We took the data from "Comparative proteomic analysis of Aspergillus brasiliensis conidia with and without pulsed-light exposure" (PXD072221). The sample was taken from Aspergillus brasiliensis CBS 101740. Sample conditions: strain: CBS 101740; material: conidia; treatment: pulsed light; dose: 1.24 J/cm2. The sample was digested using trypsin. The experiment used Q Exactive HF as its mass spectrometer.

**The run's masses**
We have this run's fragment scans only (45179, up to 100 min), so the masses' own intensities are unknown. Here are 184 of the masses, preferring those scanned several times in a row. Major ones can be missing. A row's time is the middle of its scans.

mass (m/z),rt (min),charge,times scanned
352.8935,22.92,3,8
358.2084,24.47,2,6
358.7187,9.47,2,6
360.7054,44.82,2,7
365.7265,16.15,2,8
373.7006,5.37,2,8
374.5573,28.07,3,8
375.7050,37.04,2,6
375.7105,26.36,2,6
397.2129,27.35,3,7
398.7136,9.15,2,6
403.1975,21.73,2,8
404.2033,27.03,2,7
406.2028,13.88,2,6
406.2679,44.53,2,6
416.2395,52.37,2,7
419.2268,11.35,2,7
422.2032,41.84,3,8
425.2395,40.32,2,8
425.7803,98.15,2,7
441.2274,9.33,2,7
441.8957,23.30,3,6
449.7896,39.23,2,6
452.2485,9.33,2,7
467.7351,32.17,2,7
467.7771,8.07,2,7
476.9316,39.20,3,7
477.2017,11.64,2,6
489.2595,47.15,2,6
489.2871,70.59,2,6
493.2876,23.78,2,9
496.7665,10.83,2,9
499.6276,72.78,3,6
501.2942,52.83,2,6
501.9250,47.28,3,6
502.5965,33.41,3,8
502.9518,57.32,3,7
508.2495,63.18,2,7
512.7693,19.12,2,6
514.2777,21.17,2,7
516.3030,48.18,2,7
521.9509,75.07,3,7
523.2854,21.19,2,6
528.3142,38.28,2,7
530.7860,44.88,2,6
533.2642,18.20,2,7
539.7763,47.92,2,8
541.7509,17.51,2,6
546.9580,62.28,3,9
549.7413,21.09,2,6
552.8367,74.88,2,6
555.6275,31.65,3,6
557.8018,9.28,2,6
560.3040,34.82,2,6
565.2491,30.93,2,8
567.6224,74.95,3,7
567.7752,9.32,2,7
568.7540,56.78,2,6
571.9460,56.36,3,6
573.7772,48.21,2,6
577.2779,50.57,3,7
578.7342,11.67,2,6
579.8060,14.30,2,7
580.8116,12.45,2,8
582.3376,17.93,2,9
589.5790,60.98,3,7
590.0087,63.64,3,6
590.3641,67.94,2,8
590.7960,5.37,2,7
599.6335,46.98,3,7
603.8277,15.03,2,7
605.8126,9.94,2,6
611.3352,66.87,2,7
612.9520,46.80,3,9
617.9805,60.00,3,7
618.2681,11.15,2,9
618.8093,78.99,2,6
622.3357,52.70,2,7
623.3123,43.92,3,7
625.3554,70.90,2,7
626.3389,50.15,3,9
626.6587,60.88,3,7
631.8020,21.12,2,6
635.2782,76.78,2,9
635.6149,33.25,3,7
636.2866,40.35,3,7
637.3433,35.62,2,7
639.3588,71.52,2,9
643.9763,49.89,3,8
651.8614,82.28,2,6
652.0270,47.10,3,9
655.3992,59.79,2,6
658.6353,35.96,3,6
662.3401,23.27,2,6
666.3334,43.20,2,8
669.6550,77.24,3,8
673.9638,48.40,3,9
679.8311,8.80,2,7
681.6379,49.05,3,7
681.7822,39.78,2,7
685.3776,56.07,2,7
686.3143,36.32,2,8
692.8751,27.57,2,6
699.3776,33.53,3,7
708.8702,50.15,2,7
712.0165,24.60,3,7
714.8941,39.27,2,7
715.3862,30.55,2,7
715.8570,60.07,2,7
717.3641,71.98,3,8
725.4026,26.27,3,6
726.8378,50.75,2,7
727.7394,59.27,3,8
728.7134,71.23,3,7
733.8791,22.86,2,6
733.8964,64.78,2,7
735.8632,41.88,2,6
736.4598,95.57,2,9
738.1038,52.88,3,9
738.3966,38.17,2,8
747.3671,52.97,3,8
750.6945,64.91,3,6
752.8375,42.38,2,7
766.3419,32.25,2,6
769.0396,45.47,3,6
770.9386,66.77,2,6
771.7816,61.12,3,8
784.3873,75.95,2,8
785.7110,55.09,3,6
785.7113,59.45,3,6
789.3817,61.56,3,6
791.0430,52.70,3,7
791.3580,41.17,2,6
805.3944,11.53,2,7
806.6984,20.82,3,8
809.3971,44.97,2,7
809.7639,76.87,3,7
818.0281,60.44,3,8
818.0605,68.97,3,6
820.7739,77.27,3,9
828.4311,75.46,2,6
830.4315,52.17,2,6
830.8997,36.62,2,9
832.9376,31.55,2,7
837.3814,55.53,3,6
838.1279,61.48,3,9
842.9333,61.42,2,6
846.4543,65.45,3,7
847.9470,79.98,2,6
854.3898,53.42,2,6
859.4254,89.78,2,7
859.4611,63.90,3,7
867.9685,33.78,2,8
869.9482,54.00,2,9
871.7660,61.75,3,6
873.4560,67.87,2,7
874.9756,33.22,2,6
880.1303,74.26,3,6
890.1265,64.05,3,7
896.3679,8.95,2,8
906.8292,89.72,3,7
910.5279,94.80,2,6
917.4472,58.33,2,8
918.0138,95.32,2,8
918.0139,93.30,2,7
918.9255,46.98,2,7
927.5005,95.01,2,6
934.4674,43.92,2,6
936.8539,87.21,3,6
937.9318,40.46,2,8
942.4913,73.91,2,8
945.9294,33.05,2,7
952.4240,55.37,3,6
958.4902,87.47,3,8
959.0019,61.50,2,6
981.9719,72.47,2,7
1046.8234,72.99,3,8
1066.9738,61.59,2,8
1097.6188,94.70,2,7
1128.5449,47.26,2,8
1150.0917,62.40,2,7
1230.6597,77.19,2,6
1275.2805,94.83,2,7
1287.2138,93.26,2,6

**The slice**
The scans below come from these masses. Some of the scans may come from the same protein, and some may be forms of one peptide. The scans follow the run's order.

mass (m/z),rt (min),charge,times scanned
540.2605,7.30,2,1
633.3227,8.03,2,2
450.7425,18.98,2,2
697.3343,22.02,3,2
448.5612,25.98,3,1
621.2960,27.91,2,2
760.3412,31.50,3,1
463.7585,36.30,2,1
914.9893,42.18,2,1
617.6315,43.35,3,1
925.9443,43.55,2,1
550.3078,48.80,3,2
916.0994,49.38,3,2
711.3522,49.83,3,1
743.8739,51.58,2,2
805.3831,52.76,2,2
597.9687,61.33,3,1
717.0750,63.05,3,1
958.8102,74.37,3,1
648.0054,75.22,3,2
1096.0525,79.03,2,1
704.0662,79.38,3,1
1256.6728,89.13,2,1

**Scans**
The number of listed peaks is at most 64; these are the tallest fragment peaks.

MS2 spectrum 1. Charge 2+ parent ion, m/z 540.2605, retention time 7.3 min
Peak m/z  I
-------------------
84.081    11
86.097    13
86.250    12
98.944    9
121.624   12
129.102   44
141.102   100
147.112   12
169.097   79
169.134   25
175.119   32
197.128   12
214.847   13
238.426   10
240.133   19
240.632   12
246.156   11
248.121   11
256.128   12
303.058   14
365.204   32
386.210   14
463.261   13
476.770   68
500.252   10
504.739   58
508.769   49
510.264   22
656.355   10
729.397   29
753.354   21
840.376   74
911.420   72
Fragment matches:
m/z 175.12: y1+
m/z 246.16: y2+
m/z 510.26: y4+
m/z 753.35: y6+
m/z 840.38: y7+
m/z 911.42: y8+
m/z 504.74: y9++
m/z 169.10: b2+
m/z 240.13: b3+
m/z 141.10: a2+
m/z 256.13: internal PAS
Best match: APASNETYAR (secure)

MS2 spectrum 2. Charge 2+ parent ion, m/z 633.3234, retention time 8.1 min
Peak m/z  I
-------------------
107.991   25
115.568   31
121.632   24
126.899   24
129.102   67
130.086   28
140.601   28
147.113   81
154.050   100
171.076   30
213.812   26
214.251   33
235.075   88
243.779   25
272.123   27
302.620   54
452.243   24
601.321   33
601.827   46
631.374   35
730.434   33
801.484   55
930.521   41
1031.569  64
Fragment matches:
m/z 147.11: y1+
m/z 631.37: y5+
m/z 730.43: y6+
m/z 801.48: y7+
m/z 930.52: y8+
m/z 1031.57: y9+
m/z 235.08: b2+
m/z 129.10: y1-H2O+
m/z 130.09: y1-NH3+
m/z 171.08: b2-CH4SO+
m/z 272.12: b3-CH4SO+
m/z 601.32: precursor-CH4SO++
m/z 601.83: precursor-CH4SO++ M+1
Best match: SM(+15.99)TEAVNKIEK (secure)

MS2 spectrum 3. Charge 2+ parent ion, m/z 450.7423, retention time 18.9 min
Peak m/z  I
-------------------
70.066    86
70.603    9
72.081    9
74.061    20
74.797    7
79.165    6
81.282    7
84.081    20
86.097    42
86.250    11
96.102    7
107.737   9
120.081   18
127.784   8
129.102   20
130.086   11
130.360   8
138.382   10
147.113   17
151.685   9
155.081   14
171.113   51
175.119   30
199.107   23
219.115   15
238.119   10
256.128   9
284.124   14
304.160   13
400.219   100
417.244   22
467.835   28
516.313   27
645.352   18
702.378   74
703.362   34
Fragment matches:
m/z 175.12: y1+
m/z 304.16: y2+
m/z 417.24: y3+
m/z 516.31: y4+
m/z 645.35: y5+
m/z 702.38: y6+
m/z 400.22: y7++
m/z 199.11: b2+
m/z 256.13: b3+
m/z 238.12: b3-H2O+
m/z 74.06: a1+
m/z 171.11: a2+
m/z 155.08: internal PG
m/z 284.12: internal PGE
m/z 70.07: immonium P
m/z 72.08: immonium V
m/z 86.10: immonium L/I
Best match: TPGEVLER (secure)

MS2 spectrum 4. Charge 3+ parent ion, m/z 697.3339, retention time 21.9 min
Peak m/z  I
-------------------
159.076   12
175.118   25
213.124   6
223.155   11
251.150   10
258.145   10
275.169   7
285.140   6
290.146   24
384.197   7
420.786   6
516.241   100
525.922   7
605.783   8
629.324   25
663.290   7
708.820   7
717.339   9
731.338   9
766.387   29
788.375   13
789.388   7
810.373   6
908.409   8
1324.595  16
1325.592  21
Fragment matches:
m/z 175.12: y1+
m/z 290.15: y2+
m/z 516.24: y4+
m/z 629.32: y5+
m/z 766.39: y6+
m/z 605.78: y10++
m/z 1325.59: y11+
m/z 788.38: y13++
m/z 159.08: b2+
m/z 258.15: b3+
m/z 1324.60: b12+
m/z 731.34: b13++
m/z 908.41: y15-NH3++
m/z 223.16: internal HI-CO
m/z 251.15: internal HI
Best match: SAVQEHIDTTNQHLPEDR (secure)

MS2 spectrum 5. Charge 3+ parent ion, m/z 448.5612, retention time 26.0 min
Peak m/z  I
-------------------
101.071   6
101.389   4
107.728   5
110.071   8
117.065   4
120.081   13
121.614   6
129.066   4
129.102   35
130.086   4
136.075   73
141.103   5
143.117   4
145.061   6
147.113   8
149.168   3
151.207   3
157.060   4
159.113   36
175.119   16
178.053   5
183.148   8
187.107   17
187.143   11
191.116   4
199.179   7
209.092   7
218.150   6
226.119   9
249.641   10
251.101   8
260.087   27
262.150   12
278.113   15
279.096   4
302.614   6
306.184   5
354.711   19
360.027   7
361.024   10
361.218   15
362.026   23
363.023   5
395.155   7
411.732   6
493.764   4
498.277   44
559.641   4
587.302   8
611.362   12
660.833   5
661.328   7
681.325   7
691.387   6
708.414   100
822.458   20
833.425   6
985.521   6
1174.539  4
Fragment matches:
m/z 175.12: y1+
m/z 262.15: y2+
m/z 361.22: y3+
m/z 498.28: y4+
m/z 249.64: y4++
m/z 611.36: y5+
m/z 306.18: y5++
m/z 708.41: y6+
m/z 354.71: y6++
m/z 822.46: y7+
m/z 411.73: y7++
m/z 985.52: y8+
m/z 187.11: b2+
m/z 691.39: y6-NH3+
m/z 226.12: b3-H2O+
m/z 159.11: a2+
m/z 117.07: internal SG-CO
m/z 145.06: internal SG
m/z 251.10: internal DY-CO
m/z 260.09: internal SGD
m/z 278.11: internal YN
m/z 279.10: internal DY
m/z 110.07: immonium H
m/z 136.08: immonium Y
Best match: VSGDYNPIHVSR (secure)

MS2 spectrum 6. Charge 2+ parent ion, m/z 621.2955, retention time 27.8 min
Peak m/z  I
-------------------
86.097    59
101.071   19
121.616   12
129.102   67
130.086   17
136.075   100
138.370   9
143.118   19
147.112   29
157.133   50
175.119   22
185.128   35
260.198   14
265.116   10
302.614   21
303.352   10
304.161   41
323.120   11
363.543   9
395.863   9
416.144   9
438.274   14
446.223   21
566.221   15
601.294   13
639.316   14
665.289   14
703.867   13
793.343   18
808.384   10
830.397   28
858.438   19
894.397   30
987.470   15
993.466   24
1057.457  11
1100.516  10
Fragment matches:
m/z 175.12: y1+
m/z 304.16: y2+
m/z 566.22: y4+
m/z 665.29: y5+
m/z 793.34: y6+
m/z 894.40: y7+
m/z 1057.46: y8+
m/z 185.13: b2+
m/z 601.29: y5-CH4SO+
m/z 830.40: y7-CH4SO+
m/z 993.47: y8-CH4SO+
m/z 157.13: a2+
m/z 265.12: internal YT
m/z 86.10: immonium L/I
m/z 101.07: immonium Q
m/z 136.08: immonium Y
Best match: ALYTQVM(+15.99)DER (secure)

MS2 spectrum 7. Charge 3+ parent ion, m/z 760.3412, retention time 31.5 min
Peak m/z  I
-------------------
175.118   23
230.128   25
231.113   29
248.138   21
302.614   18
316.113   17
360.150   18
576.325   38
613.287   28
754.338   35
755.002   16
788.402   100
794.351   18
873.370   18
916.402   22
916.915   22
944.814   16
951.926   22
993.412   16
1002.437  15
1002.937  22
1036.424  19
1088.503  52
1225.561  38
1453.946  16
Fragment matches:
m/z 175.12: y1+
m/z 576.33: y4+
m/z 788.40: y6+
m/z 1088.50: y10+
m/z 1225.56: y11+
m/z 613.29: y11++
m/z 916.40: y16++
m/z 951.93: y17++
m/z 1002.44: y18++
m/z 360.15: b3-NH3+
m/z 873.37: b8-H2O+
m/z 1036.42: b9-H2O+
m/z 248.14: a2+
m/z 754.34: precursor-H2O+++
m/z 316.11: internal ADE
m/z 1002.94: y18++ M+1
Best match: QFTADEAQYHGGADPDWSKR (probable)

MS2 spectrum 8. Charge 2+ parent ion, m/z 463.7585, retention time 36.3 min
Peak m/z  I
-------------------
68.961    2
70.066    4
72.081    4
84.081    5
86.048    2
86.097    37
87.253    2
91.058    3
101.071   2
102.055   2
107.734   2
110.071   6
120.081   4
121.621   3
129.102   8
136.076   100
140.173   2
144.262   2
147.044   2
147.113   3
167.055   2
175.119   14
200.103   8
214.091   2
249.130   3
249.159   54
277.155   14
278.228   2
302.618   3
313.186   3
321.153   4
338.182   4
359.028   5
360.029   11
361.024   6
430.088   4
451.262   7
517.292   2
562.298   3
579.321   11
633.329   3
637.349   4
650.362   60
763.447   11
Fragment matches:
m/z 175.12: y1+
m/z 338.18: y2+
m/z 451.26: y3+
m/z 579.32: y4+
m/z 650.36: y5+
m/z 763.45: y6+
m/z 277.16: b2+
m/z 321.15: y2-NH3+
m/z 562.30: y4-NH3+
m/z 249.16: a2+
m/z 200.10: internal AQ
m/z 313.19: internal LAQ
m/z 86.10: immonium L/I
m/z 101.07: immonium Q
m/z 136.08: immonium Y
Best match: YLAQLYR (secure)

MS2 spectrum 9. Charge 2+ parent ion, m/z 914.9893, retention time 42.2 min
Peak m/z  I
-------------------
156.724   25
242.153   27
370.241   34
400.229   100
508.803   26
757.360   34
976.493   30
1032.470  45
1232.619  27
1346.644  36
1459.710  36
Fragment matches:
m/z 400.23: y4+
m/z 757.36: y8+
m/z 1032.47: y10+
m/z 1232.62: y12+
m/z 1346.64: y13+
m/z 1459.71: y14+
m/z 370.24: b3+
Best match: IKQLNSLFQGANDGPAR (probable)

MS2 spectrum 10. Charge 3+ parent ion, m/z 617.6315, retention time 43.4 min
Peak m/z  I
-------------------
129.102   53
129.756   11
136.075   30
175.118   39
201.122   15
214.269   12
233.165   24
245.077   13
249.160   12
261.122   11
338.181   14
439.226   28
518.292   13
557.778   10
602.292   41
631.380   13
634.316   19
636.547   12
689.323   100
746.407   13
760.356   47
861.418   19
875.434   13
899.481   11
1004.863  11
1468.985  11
Fragment matches:
m/z 175.12: y1+
m/z 338.18: y2+
m/z 439.23: y3+
m/z 602.29: y4+
m/z 689.32: y5+
m/z 760.36: y6+
m/z 861.42: y7+
m/z 518.29: b4+
m/z 631.38: b5+
m/z 746.41: b6+
m/z 875.43: b7+
m/z 233.17: a2+
m/z 245.08: internal DE
m/z 136.08: immonium Y
Best match: IFKEIDEDTASYTYR (secure)

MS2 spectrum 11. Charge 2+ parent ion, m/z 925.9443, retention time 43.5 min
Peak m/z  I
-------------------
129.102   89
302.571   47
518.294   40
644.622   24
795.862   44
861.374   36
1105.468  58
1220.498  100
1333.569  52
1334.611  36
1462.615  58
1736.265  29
Fragment matches:
m/z 1105.47: y9+
m/z 1220.50: y10+
m/z 1333.57: y11+
m/z 1462.62: y12+
m/z 795.86: y13++
m/z 518.29: b4+
Best match: IFKEIDEDTASYTYR (probable)

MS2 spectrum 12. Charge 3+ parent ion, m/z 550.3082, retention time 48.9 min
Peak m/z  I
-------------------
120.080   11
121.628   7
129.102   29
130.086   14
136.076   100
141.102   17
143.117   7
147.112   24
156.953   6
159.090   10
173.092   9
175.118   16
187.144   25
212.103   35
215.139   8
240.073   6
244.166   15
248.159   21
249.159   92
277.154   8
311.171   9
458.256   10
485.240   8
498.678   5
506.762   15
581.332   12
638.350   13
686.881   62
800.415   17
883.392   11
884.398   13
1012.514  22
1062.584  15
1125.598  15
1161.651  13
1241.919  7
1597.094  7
Fragment matches:
m/z 147.11: y1+
m/z 248.16: y2+
m/z 1062.58: y9+
m/z 1161.65: y10+
m/z 581.33: y10++
m/z 638.35: y11++
m/z 686.88: y12++
m/z 277.15: b2+
m/z 458.26: b8++
m/z 129.10: y1-H2O+
m/z 130.09: y1-NH3+
m/z 249.16: a2+
m/z 173.09: internal TA
m/z 187.14: internal IT-CO
m/z 212.10: internal PN
m/z 215.14: internal IT
m/z 311.17: internal PNV
m/z 120.08: immonium F
m/z 136.08: immonium Y
Best match: YIPNVTARPFEITK (secure)

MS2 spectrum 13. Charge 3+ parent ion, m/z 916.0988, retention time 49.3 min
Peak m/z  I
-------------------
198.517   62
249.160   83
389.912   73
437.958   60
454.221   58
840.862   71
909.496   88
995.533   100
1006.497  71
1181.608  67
Fragment matches:
m/z 995.53: y9+
m/z 1181.61: y11+
m/z 454.22: b8++
m/z 1006.50: b9+
m/z 840.86: b15++
m/z 249.16: a2+
Best match: YIGHVAHEVEEGEDDASGTYVEVLK (uncertain)

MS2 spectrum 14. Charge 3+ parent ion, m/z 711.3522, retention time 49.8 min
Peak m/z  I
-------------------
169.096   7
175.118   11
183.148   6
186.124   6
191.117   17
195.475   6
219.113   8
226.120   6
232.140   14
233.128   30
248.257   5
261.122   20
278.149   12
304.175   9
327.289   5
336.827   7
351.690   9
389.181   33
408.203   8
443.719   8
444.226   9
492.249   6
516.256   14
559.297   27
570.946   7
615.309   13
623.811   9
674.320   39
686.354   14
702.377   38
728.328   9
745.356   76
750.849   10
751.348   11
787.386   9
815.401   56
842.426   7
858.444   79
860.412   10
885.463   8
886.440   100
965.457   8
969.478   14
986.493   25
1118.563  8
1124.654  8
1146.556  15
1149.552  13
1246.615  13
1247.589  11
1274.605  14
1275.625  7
Fragment matches:
m/z 175.12: y1+
m/z 232.14: y2+
m/z 559.30: y5+
m/z 674.32: y6+
m/z 745.36: y7+
m/z 858.44: y8+
m/z 986.49: y9+
m/z 1149.55: y10+
m/z 1246.62: y11+
m/z 623.81: y11++
m/z 304.18: b2+
m/z 516.26: b4+
m/z 686.35: b6+
m/z 815.40: b7+
m/z 408.20: b7++
m/z 886.44: b8+
m/z 443.72: b8++
m/z 492.25: b9++
m/z 1146.56: b10+
m/z 1274.61: b11+
m/z 787.39: b14++
m/z 728.33: y7-NH3+
m/z 969.48: y9-NH3+
m/z 750.85: y14-NH3++
m/z 1118.56: a10+
m/z 169.10: internal AP
m/z 233.13: internal PY-CO
m/z 261.12: internal PY
m/z 389.18: internal PYQ
m/z 751.35: y14-NH3++ M+1
Best match: FRPDVAEAPYQLADNNVGR (secure)

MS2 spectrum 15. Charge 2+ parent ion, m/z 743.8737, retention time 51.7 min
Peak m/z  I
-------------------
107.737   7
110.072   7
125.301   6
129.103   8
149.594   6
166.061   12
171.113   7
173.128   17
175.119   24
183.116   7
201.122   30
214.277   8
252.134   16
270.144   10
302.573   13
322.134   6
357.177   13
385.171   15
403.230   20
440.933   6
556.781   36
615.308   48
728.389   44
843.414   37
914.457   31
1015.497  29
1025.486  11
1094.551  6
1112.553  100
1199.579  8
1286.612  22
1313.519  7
Fragment matches:
m/z 175.12: y1+
m/z 403.23: y3+
m/z 615.31: y5+
m/z 728.39: y6+
m/z 843.41: y7+
m/z 914.46: y8+
m/z 1015.50: y9+
m/z 1112.55: y10+
m/z 556.78: y10++
m/z 1199.58: y11+
m/z 1286.61: y12+
m/z 201.12: b2+
m/z 1094.55: y10-H2O+
m/z 183.12: b2-H2O+
m/z 270.14: b3-H2O+
m/z 357.18: b4-H2O+
m/z 173.13: a2+
m/z 385.17: internal PTAD
Best match: LSSSPTADLPDLDR (secure)

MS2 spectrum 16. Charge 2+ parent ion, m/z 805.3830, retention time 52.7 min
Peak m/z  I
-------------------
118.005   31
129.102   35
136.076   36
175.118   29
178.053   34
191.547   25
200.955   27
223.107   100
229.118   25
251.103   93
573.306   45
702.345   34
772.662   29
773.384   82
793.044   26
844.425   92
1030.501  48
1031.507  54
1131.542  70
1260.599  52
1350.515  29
Fragment matches:
m/z 175.12: y1+
m/z 573.31: y5+
m/z 702.35: y6+
m/z 773.38: y7+
m/z 844.43: y8+
m/z 1030.50: y9+
m/z 1131.54: y10+
m/z 1260.60: y11+
m/z 251.10: b2+
m/z 223.11: a2+
m/z 229.12: internal VE
m/z 136.08: immonium Y
m/z 1031.51: y9+ M+1
Best match: SYVETWAAENNIGR (secure)

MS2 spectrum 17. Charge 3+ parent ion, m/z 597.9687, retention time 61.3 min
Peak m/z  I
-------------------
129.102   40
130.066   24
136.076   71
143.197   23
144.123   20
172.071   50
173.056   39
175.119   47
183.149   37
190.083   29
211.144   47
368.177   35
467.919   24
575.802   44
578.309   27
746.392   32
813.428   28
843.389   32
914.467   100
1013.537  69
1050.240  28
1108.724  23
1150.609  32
Fragment matches:
m/z 175.12: y1+
m/z 813.43: y6+
m/z 914.47: y7+
m/z 1013.54: y8+
m/z 1150.61: y9+
m/z 575.80: y9++
m/z 746.39: y12++
m/z 173.06: b2+
m/z 183.15: internal PI-CO
m/z 211.14: internal PI
m/z 368.18: internal MHV
m/z 578.31: internal PIMHV
m/z 136.08: immonium Y
Best match: DGQPIMHVTSQFLYR (secure)

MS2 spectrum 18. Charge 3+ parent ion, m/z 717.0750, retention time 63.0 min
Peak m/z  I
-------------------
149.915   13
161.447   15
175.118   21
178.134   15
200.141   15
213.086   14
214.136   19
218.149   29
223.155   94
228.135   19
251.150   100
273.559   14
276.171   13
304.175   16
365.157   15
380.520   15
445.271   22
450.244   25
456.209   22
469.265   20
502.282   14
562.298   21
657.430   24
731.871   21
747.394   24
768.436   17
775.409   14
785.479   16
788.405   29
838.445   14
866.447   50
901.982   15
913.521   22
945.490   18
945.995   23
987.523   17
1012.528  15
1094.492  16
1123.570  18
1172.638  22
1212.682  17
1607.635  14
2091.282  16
Fragment matches:
m/z 218.15: y2+
m/z 445.27: y4+
m/z 657.43: y6+
m/z 785.48: y7+
m/z 1212.68: y11+
m/z 251.15: b2+
m/z 469.27: b4+
m/z 838.45: b8+
m/z 1123.57: b11+
m/z 562.30: b11++
m/z 768.44: y15-NH3++
m/z 304.18: b3-H2O+
m/z 223.16: a2+
m/z 228.14: internal QV
m/z 276.17: internal FK
m/z 456.21: internal PGSVD
Best match: HIAFKPGSVDAIQQVINIAK (probable)

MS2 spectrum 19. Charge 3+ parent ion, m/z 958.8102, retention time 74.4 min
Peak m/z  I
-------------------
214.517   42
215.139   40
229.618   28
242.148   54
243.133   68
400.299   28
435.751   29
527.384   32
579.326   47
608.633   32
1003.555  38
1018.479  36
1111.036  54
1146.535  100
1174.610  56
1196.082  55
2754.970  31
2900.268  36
Fragment matches:
m/z 579.33: y4+
m/z 1003.56: y8+
m/z 1174.61: y10+
m/z 1111.04: y20++
m/z 1146.54: y21++
m/z 1196.08: y22++
m/z 243.13: b2+
m/z 215.14: a2+
m/z 242.15: internal IQ
Best match: EIIQVASVDYEAGTSHGNPVIDYLQR (probable)

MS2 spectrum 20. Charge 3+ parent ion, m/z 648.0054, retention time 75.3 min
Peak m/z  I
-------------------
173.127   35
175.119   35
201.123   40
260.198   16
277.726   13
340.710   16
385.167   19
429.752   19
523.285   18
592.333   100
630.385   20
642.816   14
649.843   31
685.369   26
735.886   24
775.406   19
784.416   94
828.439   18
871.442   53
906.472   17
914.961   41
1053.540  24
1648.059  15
Compared with scan 15, this peptide measures about 455.26 Da heavier. Shared peaks include that scan's b2+ and y1+. Moved by the same mass, divided by the ion's charge: that scan's y10++ to 784.42 (y13++ here).
Fragment matches:
m/z 175.12: y1+
m/z 630.39: y4+
m/z 429.75: y6++
m/z 592.33: y9++
m/z 649.84: y10++
m/z 685.37: y11++
m/z 735.89: y12++
m/z 784.42: y13++
m/z 871.44: y15++
m/z 914.96: y16++
m/z 201.12: b2+
m/z 1053.54: y8-NH3+
m/z 775.41: y13-H2O++
m/z 173.13: a2+
Best match: LSSSPTADLPDLDRWLR (secure)

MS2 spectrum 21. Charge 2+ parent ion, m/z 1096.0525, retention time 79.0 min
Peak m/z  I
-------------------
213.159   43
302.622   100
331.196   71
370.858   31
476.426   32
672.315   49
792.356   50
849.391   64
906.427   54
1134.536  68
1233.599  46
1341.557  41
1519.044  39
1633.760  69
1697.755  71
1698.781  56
Fragment matches:
m/z 331.20: y3+
m/z 672.32: y6+
m/z 906.43: y8+
m/z 1134.54: y10+
m/z 1233.60: y11+
m/z 1697.76: y15+
m/z 849.39: y15++
m/z 213.16: b2+
m/z 792.36: y14-NH3++
Best match: IVAPIPGM(+15.99)YVEVSFPEDPSK (probable)

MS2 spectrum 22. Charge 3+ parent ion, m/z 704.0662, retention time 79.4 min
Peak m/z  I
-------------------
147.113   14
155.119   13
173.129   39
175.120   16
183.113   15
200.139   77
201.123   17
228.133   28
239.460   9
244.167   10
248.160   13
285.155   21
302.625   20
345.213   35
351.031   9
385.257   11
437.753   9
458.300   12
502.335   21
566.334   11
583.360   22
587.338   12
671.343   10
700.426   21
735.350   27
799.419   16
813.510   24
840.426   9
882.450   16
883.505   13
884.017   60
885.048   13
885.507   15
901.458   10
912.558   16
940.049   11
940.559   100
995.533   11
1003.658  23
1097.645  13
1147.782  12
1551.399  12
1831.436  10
Fragment matches:
m/z 147.11: y1+
m/z 248.16: y2+
m/z 345.21: y3+
m/z 458.30: y4+
m/z 587.34: y5+
m/z 700.43: y6+
m/z 813.51: y7+
m/z 912.56: y8+
m/z 1097.65: y10+
m/z 201.12: b2+
m/z 671.34: b6+
m/z 799.42: b7+
m/z 883.51: b16++
m/z 183.11: b2-H2O+
m/z 882.45: b8-H2O+
m/z 995.53: b9-H2O+
m/z 173.13: a2+
m/z 285.16: internal GQV
Best match: TVFSHVQTIGQVLLELPTK (secure)

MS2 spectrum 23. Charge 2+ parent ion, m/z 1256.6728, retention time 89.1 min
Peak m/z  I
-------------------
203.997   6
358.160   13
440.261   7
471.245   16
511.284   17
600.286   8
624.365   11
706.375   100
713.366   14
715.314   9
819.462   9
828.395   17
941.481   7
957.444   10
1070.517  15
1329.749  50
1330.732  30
Fragment matches:
m/z 706.38: y6+
m/z 819.46: y7+
m/z 1329.75: y13+
m/z 471.25: b4+
m/z 713.37: b6+
m/z 828.40: b7+
m/z 941.48: b8+
m/z 1070.52: b9+
m/z 358.16: internal LED
m/z 511.28: internal PAASLA
Best match: ILEDLEDIEIPAASLAIPVFDTK (probable)

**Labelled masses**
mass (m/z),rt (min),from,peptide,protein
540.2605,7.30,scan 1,APASNETYAR,Fatty acid synthase subunit beta (A0A1L9UV02)
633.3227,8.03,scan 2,SM(+15.99)TEAVNKIEK,Fatty acid synthase subunit beta (A0A1L9UV02)
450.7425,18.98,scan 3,TPGEVLER,Fatty acid synthase subunit beta (A0A1L9UV02)
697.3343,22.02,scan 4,SAVQEHIDTTNQHLPEDR,Fatty acid synthase subunit beta (A0A1L9UV02)
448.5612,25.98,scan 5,VSGDYNPIHVSR,Fatty acid synthase subunit beta (A0A1L9UV02)
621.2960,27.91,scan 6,ALYTQVM(+15.99)DER,Catalase core domain-containing protein (A0A1L9UDN4)
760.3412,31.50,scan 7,QFTADEAQYHGGADPDWSKR,Catalase core domain-containing protein (A0A1L9UDN4)
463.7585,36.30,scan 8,YLAQLYR,Catalase core domain-containing protein (A0A1L9UDN4)
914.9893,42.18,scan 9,IKQLNSLFQGANDGPAR,Catalase core domain-containing protein (A0A1L9UDN4)
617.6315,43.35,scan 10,IFKEIDEDTASYTYR,Fatty acid synthase subunit beta (A0A1L9UV02)
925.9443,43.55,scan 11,IFKEIDEDTASYTYR,Fatty acid synthase subunit beta (A0A1L9UV02)
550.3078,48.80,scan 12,YIPNVTARPFEITK,Fatty acid synthase subunit beta (A0A1L9UV02)
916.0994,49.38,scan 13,YIGHVAHEVEEGEDDASGTYVEVLK (uncertain),"Fatty acid synthase subunit beta (A0A1L9UV02), if the peptide is right"
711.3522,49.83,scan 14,FRPDVAEAPYQLADNNVGR,Catalase core domain-containing protein (A0A1L9UDN4)
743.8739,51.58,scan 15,LSSSPTADLPDLDR,Fatty acid synthase subunit beta (A0A1L9UV02)
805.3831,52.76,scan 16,SYVETWAAENNIGR,Fatty acid synthase subunit beta (A0A1L9UV02)
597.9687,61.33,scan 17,DGQPIMHVTSQFLYR,Fatty acid synthase subunit beta (A0A1L9UV02)
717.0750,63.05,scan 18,HIAFKPGSVDAIQQVINIAK,Fatty acid synthase subunit beta (A0A1L9UV02)
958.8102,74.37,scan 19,EIIQVASVDYEAGTSHGNPVIDYLQR,Fatty acid synthase subunit beta (A0A1L9UV02)
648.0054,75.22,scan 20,LSSSPTADLPDLDRWLR,Fatty acid synthase subunit beta (A0A1L9UV02)
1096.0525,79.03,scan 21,IVAPIPGM(+15.99)YVEVSFPEDPSK,Fatty acid synthase subunit beta (A0A1L9UV02)
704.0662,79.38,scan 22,TVFSHVQTIGQVLLELPTK,Fatty acid synthase subunit beta (A0A1L9UV02)
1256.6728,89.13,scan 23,ILEDLEDIEIPAASLAIPVFDTK,Fatty acid synthase subunit beta (A0A1L9UV02)

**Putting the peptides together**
- Scans 1, 2, 3, 4, 5, 10, 11, 12, 15, 16, 17, 18, 19, 20, 21, 22 and 23: 16 peptides of Fatty acid synthase subunit beta (ASPBRDRAFT_194025, A0A1L9UV02). These scans cover residues 271-278, 359-376, 451-473, 640-650, 713-732, 1145-1161, 1194-1213, 1422-1436, 1501-1545, 1572-1593, 1617-1630, 1779-1793 and 2038-2051 of its 2088 residues. Scan 13 may belong here too.
- Scans 6, 7, 8, 9 and 14: 5 peptides of Catalase core domain-containing protein (ASPBRDRAFT_208500, A0A1L9UDN4). These scans cover residues 22-38, 256-275, 428-446, 464-473 and 498-504 of its 566 residues.